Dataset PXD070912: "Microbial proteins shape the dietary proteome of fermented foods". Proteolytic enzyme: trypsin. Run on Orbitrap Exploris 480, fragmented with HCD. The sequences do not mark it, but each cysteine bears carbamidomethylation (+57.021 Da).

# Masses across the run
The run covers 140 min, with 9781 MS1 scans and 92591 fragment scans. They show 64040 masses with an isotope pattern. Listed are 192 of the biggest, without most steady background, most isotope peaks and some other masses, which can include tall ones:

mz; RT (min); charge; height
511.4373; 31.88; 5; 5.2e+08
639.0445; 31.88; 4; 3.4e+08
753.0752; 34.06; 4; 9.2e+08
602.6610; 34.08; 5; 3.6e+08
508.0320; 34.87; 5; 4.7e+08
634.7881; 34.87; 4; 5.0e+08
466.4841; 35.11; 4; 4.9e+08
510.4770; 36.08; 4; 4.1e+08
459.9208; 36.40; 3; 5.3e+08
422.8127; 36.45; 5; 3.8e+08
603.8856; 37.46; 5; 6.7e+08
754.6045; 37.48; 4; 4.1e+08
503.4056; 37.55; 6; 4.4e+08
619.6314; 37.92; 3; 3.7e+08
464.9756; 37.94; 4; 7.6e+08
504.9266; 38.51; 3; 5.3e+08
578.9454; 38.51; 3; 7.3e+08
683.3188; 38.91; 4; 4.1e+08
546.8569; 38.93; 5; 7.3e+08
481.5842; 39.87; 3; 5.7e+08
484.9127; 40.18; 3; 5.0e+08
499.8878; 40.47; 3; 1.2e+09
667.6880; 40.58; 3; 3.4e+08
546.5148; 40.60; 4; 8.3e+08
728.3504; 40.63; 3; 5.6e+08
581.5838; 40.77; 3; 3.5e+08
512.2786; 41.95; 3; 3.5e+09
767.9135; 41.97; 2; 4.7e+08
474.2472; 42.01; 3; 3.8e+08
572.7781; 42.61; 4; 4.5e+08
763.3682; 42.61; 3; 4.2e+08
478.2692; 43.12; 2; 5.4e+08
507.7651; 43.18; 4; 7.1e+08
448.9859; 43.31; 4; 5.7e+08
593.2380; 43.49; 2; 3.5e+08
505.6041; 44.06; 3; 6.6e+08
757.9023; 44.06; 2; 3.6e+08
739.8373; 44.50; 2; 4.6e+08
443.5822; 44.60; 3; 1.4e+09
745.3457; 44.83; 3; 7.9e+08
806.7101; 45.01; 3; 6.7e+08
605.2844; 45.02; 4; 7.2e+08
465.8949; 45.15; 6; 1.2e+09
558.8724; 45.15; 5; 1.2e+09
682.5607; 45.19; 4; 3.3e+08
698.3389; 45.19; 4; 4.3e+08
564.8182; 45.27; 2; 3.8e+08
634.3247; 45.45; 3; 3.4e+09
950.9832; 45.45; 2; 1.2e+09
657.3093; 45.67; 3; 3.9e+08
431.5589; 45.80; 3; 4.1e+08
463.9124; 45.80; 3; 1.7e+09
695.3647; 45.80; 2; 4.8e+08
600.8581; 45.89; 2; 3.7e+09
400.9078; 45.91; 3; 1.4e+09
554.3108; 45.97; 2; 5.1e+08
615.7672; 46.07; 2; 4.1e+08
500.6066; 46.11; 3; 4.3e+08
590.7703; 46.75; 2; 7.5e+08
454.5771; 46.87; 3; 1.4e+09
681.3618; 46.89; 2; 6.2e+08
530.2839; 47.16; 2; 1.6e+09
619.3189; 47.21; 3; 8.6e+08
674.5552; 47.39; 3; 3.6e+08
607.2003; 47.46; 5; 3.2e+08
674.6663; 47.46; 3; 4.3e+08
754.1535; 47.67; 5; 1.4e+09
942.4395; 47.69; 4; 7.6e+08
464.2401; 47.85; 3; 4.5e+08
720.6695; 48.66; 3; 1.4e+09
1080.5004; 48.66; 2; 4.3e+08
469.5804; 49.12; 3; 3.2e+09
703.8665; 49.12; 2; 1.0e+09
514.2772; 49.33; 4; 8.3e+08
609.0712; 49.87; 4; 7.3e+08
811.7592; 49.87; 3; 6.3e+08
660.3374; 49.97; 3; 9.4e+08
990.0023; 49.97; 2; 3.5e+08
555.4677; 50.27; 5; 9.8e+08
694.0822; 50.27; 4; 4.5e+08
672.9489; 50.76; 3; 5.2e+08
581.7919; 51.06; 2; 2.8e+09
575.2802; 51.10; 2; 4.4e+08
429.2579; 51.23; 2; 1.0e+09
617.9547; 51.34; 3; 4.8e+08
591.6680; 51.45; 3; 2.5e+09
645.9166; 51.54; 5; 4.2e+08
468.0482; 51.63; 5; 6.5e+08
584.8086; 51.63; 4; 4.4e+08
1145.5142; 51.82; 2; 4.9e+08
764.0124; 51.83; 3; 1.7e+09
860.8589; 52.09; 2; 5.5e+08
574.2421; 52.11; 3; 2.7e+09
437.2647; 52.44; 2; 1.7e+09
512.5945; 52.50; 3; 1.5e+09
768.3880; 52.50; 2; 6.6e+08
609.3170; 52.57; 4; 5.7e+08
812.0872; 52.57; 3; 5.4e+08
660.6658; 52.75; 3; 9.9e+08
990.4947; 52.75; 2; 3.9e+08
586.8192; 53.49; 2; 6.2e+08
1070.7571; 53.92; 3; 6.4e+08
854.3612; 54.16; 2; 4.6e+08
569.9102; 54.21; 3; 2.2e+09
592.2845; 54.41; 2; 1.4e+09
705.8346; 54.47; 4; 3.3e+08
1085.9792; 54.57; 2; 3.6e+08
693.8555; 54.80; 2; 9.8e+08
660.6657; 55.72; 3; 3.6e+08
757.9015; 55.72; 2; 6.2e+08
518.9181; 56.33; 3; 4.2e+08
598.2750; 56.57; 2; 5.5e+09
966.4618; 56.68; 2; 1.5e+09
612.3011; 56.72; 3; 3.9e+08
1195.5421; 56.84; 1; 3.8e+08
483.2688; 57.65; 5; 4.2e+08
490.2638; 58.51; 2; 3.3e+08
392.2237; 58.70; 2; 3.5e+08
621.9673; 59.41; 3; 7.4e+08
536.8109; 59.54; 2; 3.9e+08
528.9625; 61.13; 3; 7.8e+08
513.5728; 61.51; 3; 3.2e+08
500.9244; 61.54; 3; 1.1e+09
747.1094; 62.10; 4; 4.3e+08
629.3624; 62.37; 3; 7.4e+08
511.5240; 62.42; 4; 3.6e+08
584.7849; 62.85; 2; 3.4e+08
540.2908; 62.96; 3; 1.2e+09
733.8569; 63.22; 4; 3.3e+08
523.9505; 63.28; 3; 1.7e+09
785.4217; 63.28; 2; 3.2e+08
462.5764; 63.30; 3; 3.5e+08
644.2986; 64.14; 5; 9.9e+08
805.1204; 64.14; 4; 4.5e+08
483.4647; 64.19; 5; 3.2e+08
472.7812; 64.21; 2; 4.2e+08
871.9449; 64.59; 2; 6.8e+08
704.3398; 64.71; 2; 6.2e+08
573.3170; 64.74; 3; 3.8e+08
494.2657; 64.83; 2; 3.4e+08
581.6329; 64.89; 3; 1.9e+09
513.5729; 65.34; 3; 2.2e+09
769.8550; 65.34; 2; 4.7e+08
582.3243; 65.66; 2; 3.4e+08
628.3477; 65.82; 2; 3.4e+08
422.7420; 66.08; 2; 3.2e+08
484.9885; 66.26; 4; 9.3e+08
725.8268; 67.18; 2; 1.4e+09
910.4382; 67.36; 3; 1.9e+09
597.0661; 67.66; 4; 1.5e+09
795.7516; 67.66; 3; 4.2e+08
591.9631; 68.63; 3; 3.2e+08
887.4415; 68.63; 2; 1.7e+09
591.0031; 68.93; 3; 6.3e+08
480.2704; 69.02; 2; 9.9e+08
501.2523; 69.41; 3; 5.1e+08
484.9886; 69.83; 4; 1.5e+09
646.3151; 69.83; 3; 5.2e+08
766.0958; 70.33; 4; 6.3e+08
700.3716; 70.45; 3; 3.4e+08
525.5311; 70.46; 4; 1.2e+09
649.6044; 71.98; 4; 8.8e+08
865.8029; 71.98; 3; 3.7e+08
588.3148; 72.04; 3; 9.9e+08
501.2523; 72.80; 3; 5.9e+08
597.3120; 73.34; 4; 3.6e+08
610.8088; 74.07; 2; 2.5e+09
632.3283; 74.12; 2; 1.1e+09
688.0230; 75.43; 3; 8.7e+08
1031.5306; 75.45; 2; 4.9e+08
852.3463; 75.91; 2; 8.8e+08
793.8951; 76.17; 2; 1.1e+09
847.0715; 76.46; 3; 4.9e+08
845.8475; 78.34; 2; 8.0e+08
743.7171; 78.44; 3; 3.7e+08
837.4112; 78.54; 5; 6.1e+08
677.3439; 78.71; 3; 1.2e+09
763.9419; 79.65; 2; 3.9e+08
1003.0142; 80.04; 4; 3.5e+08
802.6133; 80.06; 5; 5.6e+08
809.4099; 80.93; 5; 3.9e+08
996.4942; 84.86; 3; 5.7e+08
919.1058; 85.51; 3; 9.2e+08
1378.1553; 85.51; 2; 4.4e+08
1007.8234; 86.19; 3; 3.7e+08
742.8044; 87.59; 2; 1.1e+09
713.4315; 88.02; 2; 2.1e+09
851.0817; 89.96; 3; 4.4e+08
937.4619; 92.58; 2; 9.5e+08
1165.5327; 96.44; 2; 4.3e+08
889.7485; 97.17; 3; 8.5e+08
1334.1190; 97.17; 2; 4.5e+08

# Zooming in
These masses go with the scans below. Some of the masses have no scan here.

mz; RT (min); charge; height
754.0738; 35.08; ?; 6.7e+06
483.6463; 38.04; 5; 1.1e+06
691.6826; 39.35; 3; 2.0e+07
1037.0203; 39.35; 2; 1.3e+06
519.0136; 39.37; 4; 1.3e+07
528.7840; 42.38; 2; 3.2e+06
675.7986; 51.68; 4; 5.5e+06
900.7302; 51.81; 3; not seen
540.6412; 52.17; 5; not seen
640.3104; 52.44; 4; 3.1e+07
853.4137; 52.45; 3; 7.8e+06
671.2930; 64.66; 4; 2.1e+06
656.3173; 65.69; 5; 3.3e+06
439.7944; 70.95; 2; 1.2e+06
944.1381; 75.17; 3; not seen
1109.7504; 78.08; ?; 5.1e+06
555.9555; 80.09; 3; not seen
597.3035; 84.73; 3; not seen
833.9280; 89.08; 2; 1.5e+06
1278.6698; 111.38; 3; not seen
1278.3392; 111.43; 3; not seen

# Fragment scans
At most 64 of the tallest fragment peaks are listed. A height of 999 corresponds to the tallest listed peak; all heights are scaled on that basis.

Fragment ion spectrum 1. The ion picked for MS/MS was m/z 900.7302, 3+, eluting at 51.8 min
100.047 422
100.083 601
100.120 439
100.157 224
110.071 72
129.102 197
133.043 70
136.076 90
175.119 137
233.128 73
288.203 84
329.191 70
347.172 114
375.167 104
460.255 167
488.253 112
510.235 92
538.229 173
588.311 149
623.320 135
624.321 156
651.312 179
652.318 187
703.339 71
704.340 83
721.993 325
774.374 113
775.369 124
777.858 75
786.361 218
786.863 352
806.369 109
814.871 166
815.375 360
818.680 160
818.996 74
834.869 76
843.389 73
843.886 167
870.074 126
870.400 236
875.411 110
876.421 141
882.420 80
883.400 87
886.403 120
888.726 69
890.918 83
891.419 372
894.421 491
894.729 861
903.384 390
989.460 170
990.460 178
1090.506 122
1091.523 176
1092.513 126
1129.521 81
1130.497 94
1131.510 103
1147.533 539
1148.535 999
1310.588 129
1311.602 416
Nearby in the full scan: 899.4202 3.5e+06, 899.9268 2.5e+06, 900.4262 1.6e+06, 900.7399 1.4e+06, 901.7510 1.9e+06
Proposed peptides:
1) CLFDRQCAHVCRSDGFIGGQCR via the M+1 peak (low, 55%)
2) another sequence or form (low, 45%)
Assigned peaks:
  175.119 y1
  894.421 y8
  903.384 b14++
  1131.510 y19-NH3++
  133.043 a1
  894.729 parent-NH3+++
  110.071 immonium H

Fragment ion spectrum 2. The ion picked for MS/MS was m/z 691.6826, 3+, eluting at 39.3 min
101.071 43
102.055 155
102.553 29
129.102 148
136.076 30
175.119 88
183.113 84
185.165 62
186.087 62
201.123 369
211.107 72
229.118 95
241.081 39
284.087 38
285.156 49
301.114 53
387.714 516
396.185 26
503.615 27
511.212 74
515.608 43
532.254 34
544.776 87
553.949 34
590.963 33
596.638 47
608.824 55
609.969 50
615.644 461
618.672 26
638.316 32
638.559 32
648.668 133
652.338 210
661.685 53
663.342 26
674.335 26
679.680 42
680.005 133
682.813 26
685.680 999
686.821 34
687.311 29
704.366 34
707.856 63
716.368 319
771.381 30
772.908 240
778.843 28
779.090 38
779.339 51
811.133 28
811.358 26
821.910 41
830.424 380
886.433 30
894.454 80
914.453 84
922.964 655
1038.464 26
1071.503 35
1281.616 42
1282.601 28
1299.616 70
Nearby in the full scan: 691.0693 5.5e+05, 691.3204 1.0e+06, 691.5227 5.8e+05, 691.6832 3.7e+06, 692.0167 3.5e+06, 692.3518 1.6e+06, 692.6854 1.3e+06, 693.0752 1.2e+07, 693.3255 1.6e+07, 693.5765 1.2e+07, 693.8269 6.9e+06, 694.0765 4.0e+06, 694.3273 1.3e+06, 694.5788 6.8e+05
Proposed peptides:
1) EVGQDIQSKAQDTREAAAR (very high, 99%)
Assigned peaks:
  175.119 y1
  387.714 y7++
  544.776 y10++
  608.824 y11++
  652.338 y12++
  716.368 y13++
  772.908 y14++
  830.424 y15++
  894.454 y16++
  596.638 y16+++
  922.964 y17++
  615.644 y17+++
  648.668 y18+++
  229.118 b2
  1299.616 b12
  914.453 b17++
  707.856 y13-NH3++
  821.910 y15-NH3++
  211.107 b2-H2O
  396.185 b4-H2O
  511.212 b5-H2O
  1281.616 b12-H2O
  1282.601 b12-NH3
  102.055 a1
  201.123 a2
  685.680 parent-H2O+++
  186.087 int. GQ
  285.156 int. VGQ
  301.114 int. GQD
  101.071 immonium Q

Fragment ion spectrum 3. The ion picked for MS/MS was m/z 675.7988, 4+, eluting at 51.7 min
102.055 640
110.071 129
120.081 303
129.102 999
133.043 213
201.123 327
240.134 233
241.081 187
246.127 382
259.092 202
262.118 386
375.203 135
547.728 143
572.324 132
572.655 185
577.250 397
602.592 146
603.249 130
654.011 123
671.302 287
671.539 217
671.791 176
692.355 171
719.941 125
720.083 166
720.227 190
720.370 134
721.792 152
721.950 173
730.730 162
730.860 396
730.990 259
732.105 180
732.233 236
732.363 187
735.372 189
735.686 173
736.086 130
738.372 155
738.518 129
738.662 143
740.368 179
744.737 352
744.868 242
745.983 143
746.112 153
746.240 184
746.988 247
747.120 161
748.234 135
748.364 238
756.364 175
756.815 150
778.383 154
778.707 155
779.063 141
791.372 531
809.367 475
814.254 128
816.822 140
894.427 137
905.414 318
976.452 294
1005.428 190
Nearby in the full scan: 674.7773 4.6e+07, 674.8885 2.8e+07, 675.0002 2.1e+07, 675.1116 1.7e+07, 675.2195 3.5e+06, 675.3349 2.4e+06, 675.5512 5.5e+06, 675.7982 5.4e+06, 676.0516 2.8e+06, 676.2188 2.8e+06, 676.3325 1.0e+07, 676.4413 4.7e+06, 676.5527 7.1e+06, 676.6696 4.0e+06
Proposed peptides: none found

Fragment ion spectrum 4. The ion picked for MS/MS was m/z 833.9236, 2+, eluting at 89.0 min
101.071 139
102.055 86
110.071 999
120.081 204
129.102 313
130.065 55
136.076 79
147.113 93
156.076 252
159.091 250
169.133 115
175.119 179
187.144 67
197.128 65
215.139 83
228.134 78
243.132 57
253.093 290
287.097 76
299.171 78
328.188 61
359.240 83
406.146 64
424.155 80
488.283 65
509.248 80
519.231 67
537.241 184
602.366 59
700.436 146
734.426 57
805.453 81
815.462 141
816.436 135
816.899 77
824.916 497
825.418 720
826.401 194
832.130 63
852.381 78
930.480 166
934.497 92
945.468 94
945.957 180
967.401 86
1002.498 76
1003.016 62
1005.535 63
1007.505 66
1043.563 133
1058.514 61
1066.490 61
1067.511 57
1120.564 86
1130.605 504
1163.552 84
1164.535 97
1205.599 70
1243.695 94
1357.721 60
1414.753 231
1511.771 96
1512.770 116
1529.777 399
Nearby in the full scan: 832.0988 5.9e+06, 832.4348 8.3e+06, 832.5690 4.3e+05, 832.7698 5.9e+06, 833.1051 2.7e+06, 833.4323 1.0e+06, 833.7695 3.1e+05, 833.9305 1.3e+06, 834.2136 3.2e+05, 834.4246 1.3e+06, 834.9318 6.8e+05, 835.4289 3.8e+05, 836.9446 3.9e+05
Proposed peptides:
1) HN[+0.9840]GNISLDDVIEIAR (very high, 99%)
Assigned peaks:
  175.119 y1
  359.240 y3
  488.283 y4
  700.436 y6
  815.462 y7
  930.480 y8
  1043.563 y9
  1130.605 y10
  1243.695 y11
  1357.721 y12
  1414.753 y13
  1529.777 y14
  253.093 b2
  424.155 b4
  537.241 b5
  852.381 b8
  967.401 b9
  1066.490 b10
  1511.771 y14-H2O
  1512.770 y14-NH3
  406.146 b4-H2O
  519.231 b5-H2O
  509.248 a5
  824.916 parent-H2O++
  825.418 parent-NH3++
  215.139 int. IE-CO
  228.134 int. NI
  243.132 int. IE
  287.097 int. N[+0.9840]GN
  328.188 int. DVI
  102.055 immonium E
  110.071 immonium H

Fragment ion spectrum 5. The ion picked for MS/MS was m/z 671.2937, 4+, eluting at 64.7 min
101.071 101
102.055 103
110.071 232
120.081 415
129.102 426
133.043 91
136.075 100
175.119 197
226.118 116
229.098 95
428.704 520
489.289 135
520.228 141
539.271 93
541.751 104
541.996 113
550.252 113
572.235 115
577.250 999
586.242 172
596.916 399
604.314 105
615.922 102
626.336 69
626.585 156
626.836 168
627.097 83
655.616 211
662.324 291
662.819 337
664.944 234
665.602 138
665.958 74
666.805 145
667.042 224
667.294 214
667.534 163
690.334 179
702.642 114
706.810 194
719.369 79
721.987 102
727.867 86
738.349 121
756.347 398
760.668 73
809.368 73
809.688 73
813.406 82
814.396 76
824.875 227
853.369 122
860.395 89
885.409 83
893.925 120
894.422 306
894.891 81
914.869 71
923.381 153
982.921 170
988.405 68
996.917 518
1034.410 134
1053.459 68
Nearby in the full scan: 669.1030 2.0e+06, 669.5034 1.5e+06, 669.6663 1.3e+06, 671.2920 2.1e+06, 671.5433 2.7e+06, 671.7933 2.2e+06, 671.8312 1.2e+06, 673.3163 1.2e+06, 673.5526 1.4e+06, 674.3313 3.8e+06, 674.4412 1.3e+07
Proposed peptides: not identified

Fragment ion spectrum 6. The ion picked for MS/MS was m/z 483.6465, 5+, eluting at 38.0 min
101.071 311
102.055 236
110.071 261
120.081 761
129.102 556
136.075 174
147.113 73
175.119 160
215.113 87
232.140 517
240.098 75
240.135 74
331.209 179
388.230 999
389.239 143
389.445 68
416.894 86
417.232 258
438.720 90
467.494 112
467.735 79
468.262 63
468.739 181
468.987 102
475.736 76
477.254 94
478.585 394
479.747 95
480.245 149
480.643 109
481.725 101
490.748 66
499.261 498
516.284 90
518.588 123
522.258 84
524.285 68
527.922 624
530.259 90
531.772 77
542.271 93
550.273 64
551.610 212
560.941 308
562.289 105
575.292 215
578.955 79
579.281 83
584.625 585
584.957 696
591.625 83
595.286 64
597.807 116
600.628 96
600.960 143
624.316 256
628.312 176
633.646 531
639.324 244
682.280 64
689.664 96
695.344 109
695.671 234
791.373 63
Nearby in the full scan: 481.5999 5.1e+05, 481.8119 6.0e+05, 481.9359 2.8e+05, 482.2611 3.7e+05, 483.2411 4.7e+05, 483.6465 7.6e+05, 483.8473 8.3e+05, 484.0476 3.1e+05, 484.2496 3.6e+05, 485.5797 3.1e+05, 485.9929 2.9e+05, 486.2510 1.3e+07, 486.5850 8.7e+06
Proposed peptides:
1) RNENYREPEKQHVAFQGVGR (very high, 99%)
Assigned peaks:
  175.119 y1
  232.140 y2
  331.209 y3
  388.230 y4
  516.284 y5
  417.232 y8++
  481.725 b7++
  530.259 b8++
  791.373 b12++
  527.922 b12+++
  560.941 b13+++
  584.625 b14+++
  633.646 b15+++
  695.344 b17+++
  215.113 y2-NH3
  499.261 y5-NH3
  477.254 y9-NH3++
  480.245 parent-NH3^5
  101.071 immonium Q
  102.055 immonium E
  110.071 immonium H
  120.081 immonium F
  136.075 immonium Y
  584.957 b14+++ isotope

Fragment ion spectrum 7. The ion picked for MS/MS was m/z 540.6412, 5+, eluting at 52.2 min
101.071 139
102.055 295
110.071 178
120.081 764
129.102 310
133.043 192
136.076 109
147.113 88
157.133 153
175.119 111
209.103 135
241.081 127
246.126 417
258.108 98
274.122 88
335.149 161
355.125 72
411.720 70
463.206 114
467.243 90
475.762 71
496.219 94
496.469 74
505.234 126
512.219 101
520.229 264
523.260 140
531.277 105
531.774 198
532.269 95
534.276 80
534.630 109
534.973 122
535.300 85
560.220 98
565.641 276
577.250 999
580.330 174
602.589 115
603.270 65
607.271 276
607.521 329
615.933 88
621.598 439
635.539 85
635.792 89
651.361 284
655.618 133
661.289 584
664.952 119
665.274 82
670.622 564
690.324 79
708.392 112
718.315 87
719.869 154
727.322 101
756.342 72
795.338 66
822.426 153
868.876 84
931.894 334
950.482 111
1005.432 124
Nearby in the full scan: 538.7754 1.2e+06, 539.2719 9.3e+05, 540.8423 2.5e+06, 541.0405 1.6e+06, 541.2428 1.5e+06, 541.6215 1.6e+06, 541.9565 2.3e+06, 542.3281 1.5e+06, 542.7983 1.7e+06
Proposed peptides:
1) CLFDRQCAHVCRSDGFIGGQCR (very high, 99%)
Assigned peaks:
  175.119 y1
  335.149 y2
  463.206 y3
  520.229 y4
  577.250 y5
  505.234 y9++
  756.342 y13++
  274.122 b2
  602.589 b14+++
  931.894 b15++
  621.598 b15+++
  1005.432 b16++
  670.622 b16+++
  727.322 b18+++
  560.220 y5-NH3
  496.219 y9-H2O++
  133.043 a1
  246.126 a2
  209.103 int. AH
  101.071 immonium Q
  110.071 immonium H
  120.081 immonium F

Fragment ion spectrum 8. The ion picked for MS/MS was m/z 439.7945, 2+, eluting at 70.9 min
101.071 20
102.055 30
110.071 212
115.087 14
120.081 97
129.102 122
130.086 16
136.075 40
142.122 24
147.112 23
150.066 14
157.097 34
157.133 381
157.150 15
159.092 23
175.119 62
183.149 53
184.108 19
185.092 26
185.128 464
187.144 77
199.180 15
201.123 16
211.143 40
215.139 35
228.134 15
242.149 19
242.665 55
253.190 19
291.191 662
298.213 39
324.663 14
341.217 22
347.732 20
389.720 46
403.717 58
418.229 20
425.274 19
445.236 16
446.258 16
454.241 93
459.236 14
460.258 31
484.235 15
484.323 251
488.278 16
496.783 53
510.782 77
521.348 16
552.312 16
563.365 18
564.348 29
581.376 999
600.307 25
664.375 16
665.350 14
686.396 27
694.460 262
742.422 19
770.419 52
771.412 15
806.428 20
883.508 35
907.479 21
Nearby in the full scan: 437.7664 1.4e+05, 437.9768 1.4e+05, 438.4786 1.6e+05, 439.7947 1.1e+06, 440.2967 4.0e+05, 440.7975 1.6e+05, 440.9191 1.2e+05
Proposed peptides:
1) AIIPPLVR (very high, 98%)
Assigned peaks:
  175.119 y1
  484.323 y4
  242.665 y4++
  581.376 y5
  291.191 y5++
  694.460 y6
  347.732 y6++
  185.128 b2
  298.213 b3
  564.348 y5-NH3
  157.133 a2
  183.149 int. IP-CO
  211.143 int. IP

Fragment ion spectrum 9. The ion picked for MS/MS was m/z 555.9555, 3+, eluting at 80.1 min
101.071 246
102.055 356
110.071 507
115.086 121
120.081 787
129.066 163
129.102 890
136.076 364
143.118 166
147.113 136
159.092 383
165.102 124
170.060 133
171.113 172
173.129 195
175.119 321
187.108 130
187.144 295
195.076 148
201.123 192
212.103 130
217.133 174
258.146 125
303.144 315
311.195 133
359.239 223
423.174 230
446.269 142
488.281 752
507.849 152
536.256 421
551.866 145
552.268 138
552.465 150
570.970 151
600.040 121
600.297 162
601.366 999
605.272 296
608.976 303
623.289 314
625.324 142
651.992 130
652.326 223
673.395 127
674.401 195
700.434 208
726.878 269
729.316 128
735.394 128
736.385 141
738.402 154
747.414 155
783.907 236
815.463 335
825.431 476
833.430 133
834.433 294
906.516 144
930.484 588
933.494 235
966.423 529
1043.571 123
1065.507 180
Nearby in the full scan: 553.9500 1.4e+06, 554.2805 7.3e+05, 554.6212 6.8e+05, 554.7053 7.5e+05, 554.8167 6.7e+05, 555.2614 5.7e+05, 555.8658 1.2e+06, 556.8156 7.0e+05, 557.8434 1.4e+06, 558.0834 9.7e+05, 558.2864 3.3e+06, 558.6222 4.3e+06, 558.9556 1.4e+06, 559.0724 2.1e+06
Against scan 4, this peptide measures about 0.99 Da lighter. Recurring here: that scan's y1, y3, y4, y6, y7, y8 and y9. Moved by the same mass: scan 4's b4 to 423.174, b5 to 536.256, b9 to 966.423.
Proposed peptides:
1) HNGNISLDDVIEIAR (very high, 99%)
Assigned peaks:
  175.119 y1
  359.239 y3
  488.281 y4
  601.366 y5
  700.434 y6
  815.463 y7
  930.484 y8
  1043.571 y9
  423.174 b4
  536.256 b5
  623.289 b6
  966.423 b9
  605.272 b6-H2O
  303.144 b6-H2O++
  833.430 parent++
  102.055 immonium E
  110.071 immonium H

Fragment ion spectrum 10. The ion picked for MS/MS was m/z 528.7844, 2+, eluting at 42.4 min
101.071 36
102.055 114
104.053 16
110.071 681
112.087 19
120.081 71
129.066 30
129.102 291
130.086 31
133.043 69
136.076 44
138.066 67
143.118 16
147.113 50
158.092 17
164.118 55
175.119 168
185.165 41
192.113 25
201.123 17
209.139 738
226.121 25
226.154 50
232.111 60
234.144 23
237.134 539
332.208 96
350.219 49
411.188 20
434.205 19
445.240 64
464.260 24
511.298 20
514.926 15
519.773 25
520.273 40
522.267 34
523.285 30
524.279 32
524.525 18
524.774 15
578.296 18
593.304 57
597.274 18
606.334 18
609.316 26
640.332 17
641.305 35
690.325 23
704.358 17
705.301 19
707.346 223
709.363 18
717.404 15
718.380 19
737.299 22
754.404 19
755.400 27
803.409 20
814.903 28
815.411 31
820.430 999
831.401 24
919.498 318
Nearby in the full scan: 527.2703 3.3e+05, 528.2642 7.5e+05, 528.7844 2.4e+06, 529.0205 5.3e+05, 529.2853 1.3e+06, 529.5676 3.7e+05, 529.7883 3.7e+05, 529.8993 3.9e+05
Proposed peptides:
1) HVINAAFER (very high, 99%)
Assigned peaks:
  175.119 y1
  522.267 y4
  593.304 y5
  707.346 y6
  820.430 y7
  919.498 y8
  237.134 b2
  350.219 b3
  464.260 b4
  606.334 b6
  158.092 y1-NH3
  434.205 y3-NH3
  690.325 y6-NH3
  803.409 y7-NH3
  332.208 b3-H2O
  209.139 a2
  519.773 parent-H2O++
  520.273 parent-NH3++
  102.055 immonium E
  110.071 immonium H
  112.087 immonium R-NH3
  120.081 immonium F

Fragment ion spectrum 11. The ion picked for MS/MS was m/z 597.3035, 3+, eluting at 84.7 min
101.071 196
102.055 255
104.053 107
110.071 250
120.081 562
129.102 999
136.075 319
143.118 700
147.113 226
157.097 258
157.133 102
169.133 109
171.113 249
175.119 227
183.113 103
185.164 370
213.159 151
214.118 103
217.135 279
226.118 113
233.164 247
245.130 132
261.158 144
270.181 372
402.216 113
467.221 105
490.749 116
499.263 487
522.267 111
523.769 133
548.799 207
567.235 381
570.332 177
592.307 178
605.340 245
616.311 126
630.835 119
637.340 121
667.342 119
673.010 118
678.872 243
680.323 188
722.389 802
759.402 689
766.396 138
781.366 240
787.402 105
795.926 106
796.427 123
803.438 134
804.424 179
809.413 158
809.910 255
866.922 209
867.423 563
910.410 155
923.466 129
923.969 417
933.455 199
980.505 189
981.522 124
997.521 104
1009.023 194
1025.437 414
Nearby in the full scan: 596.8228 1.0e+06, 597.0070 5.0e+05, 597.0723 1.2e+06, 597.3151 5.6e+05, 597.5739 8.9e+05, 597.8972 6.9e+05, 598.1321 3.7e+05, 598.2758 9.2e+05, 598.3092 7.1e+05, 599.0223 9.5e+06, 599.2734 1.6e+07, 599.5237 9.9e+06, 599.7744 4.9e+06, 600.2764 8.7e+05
Proposed peptides: none found

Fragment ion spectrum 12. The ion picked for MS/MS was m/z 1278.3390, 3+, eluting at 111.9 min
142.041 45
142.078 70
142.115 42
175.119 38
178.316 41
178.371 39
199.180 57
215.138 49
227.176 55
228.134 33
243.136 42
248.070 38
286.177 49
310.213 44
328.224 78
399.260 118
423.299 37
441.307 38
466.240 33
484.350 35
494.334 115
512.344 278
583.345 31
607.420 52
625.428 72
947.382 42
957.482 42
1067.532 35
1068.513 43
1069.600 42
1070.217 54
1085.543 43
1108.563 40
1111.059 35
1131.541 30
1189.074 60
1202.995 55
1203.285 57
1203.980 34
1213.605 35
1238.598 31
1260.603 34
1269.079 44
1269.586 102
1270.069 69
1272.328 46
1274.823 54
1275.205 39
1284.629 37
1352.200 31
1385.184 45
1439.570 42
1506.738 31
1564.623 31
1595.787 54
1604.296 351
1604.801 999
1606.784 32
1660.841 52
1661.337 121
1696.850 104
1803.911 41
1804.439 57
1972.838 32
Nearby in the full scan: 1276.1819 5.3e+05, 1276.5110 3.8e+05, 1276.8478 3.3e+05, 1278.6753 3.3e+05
Proposed peptides:
1) LITLAIPVN[+0.9840]KPGRFESFFLSSTEAQQSYLQGFSR (high, 85%)
2) another sequence or form (very low, 15%)
Assigned peaks:
  175.119 y1
  466.240 y4
  957.482 y8
  1085.543 y9
  1213.605 y10
  1284.629 y11
  1385.184 y24++
  1506.738 y26++
  1604.801 y28++
  1661.337 y29++
  1696.850 y30++
  1803.911 y32++
  227.176 b2
  328.224 b3
  441.307 b4
  512.344 b5
  625.428 b6
  1275.205 b23++
  1067.532 y9-H2O
  1068.513 y9-NH3
  1595.787 y28-H2O++
  310.213 b3-H2O
  423.299 b4-H2O
  494.334 b5-H2O
  607.420 b6-H2O
  199.180 a2
  484.350 a5
  1272.328 parent-H2O+++
  215.138 int. IT
  286.177 int. TLA
  399.260 int. ITLA

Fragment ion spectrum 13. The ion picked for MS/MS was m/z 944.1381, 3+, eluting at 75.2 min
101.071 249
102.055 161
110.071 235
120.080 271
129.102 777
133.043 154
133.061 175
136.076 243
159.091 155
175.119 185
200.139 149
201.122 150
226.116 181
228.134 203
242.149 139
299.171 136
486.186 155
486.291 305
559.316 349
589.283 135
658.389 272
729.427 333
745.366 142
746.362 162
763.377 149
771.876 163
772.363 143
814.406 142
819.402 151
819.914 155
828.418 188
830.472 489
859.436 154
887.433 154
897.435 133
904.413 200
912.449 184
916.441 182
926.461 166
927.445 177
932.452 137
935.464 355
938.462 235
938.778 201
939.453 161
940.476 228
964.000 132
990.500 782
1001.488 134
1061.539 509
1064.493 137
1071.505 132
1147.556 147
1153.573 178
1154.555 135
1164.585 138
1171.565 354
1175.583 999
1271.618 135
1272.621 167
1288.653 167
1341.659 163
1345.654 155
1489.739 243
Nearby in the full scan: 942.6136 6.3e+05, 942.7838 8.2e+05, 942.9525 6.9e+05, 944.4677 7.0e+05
Proposed peptides:
1) EGTDTSQGKPQLVSNINACTAVADVVR (high, 90%)
Assigned peaks:
  175.119 y1
  559.316 y5
  658.389 y6
  729.427 y7
  830.472 y8
  990.500 y9
  1061.539 y10
  1175.583 y11
  1288.653 y12
  1489.739 y14
  745.366 y14++
  964.000 y18++
  904.413 b9
  1341.659 b13
  771.876 b15++
  828.418 b16++
  1271.618 y12-NH3
  486.186 b5-H2O
  819.402 b16-H2O++
  819.914 b16-NH3++
  912.449 b18-NH3++
  102.055 a1
  938.462 parent-NH3+++
  200.139 int. NI-CO
  226.116 int. PQ
  228.134 int. NI
  242.149 int. QL
  299.171 int. INA
  101.071 immonium Q
  133.043 immonium C(cam)
  1272.621 y12-NH3 isotope

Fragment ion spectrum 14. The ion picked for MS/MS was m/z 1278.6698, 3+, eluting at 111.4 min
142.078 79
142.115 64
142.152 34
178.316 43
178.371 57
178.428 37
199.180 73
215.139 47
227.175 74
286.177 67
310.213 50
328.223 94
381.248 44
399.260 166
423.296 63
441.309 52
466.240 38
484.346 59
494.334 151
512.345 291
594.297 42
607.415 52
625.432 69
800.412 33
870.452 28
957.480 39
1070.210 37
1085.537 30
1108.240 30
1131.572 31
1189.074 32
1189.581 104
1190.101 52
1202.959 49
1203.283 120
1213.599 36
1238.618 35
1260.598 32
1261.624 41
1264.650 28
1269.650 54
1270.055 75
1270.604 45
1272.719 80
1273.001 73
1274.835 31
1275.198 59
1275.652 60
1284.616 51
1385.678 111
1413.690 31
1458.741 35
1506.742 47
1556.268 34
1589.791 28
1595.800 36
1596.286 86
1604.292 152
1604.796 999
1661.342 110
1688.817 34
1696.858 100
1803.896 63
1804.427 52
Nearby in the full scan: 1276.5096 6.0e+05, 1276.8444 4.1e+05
Proposed peptides:
1) LITLAIPVN[+0.9840]KPGRFESFFLSSTEAQQSYLQGFSR via the M+1 peak (high, 90%)
Assigned peaks:
  466.240 y4
  594.297 y5
  870.452 y7
  957.480 y8
  1085.537 y9
  1213.599 y10
  1284.616 y11
  1413.690 y12
  1688.817 y15
  1506.742 y26++
  1556.268 y27++
  1604.796 y28++
  1661.342 y29++
  1696.858 y30++
  1803.896 y32++
  227.175 b2
  328.223 b3
  441.309 b4
  512.345 b5
  625.432 b6
  1275.198 b23++
  1595.800 y28-H2O++
  1596.286 y28-NH3++
  310.213 b3-H2O
  423.296 b4-H2O
  494.334 b5-H2O
  607.415 b6-H2O
  199.180 a2
  215.139 int. IT
  286.177 int. TLA
  381.248 int. AIPV
  399.260 int. ITLA

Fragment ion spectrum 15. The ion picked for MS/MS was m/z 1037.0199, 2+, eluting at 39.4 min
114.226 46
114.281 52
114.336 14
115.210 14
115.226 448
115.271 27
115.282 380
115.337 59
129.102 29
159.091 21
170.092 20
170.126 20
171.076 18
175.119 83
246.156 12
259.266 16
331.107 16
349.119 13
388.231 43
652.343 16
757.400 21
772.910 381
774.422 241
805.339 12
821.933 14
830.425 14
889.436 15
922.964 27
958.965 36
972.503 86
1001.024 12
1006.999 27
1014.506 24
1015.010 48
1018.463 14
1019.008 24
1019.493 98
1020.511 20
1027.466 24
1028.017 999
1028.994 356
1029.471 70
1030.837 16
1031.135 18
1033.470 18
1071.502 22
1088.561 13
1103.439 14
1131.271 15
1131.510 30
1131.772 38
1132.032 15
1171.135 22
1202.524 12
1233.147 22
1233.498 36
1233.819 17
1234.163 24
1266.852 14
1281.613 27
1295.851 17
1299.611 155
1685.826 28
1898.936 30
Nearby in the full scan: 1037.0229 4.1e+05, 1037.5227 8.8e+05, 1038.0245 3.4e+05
Same neutral mass as scan 2, in a different charge state and at about the same time. Shared peaks include that scan's b12, y1, y12++, y14++, y15++ and y17++.
Proposed peptides:
1) EVGQDIQSKAQDTREAAAR (very high, 99%)
Assigned peaks:
  175.119 y1
  246.156 y2
  388.231 y4
  774.422 y7
  889.436 y8
  1088.561 y10
  652.343 y12++
  772.910 y14++
  830.425 y15++
  922.964 y17++
  972.503 y18++
  1299.611 b12
  1685.826 b15
  1898.936 b18
  757.400 y7-NH3
  1071.502 y10-NH3
  1281.613 b12-H2O
  1028.017 parent-H2O++

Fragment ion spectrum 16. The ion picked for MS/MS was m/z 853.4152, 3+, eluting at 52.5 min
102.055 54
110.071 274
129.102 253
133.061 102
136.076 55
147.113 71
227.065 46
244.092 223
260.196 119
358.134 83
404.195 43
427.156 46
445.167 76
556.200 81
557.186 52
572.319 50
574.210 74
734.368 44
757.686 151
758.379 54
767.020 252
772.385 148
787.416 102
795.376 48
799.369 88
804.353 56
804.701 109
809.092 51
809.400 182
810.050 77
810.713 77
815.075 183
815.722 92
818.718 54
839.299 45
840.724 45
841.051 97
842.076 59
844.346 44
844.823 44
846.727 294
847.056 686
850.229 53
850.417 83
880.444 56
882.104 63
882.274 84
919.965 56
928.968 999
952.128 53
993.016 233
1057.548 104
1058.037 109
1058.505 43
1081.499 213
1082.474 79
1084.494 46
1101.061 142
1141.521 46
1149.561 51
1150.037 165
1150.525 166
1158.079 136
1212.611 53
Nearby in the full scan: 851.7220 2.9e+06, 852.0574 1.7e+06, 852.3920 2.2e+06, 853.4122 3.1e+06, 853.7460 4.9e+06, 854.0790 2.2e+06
Proposed peptides:
1) DQNSEKPGEVYVPRDENFGHLK (very high, 99%)
Assigned peaks:
  147.113 y1
  260.196 y2
  1212.611 y10
  787.416 y13++
  880.444 y15++
  928.968 y16++
  993.016 y17++
  1057.548 y18++
  1101.061 y19++
  734.368 y19+++
  1158.079 y20++
  772.385 y20+++
  815.075 y21+++
  244.092 b2
  358.134 b3
  445.167 b4
  574.210 b5
  799.369 b7
  1084.494 b10
  1081.499 b19++
  1150.037 b20++
  129.102 y1-H2O
  919.965 y16-H2O++
  1149.561 y20-NH3++
  227.065 b2-NH3
  427.156 b4-H2O
  556.200 b5-H2O
  557.186 b5-NH3
  1141.521 b20-NH3++
  102.055 immonium E
  110.071 immonium H
  136.076 immonium Y

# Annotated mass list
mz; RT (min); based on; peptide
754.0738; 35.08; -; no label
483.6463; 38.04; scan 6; RNENYREPEKQHVAFQGVGR
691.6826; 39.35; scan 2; EVGQDIQSKAQDTREAAAR
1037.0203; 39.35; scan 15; EVGQDIQSKAQDTREAAAR
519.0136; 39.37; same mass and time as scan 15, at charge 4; EVGQDIQSKAQDTREAAAR
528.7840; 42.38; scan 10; HVINAAFER
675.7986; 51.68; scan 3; no label
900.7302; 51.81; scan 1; CLFDRQCAHVCRSDGFIGGQCR via the M+1 peak (uncertain)
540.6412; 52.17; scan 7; CLFDRQCAHVCRSDGFIGGQCR
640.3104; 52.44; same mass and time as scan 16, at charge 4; DQNSEKPGEVYVPRDENFGHLK
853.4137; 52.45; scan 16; DQNSEKPGEVYVPRDENFGHLK
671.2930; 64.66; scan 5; no label
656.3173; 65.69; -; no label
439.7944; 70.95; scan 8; AIIPPLVR
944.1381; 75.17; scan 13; EGTDTSQGKPQLVSNINACTAVADVVR
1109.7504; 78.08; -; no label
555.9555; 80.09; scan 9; HNGNISLDDVIEIAR
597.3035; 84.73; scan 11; no label
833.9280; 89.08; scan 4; HN[+0.9840]GNISLDDVIEIAR
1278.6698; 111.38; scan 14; LITLAIPVN[+0.9840]KPGRFESFFLSSTEAQQSYLQGFSR via the M+1 peak
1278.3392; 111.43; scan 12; LITLAIPVN[+0.9840]KPGRFESFFLSSTEAQQSYLQGFSR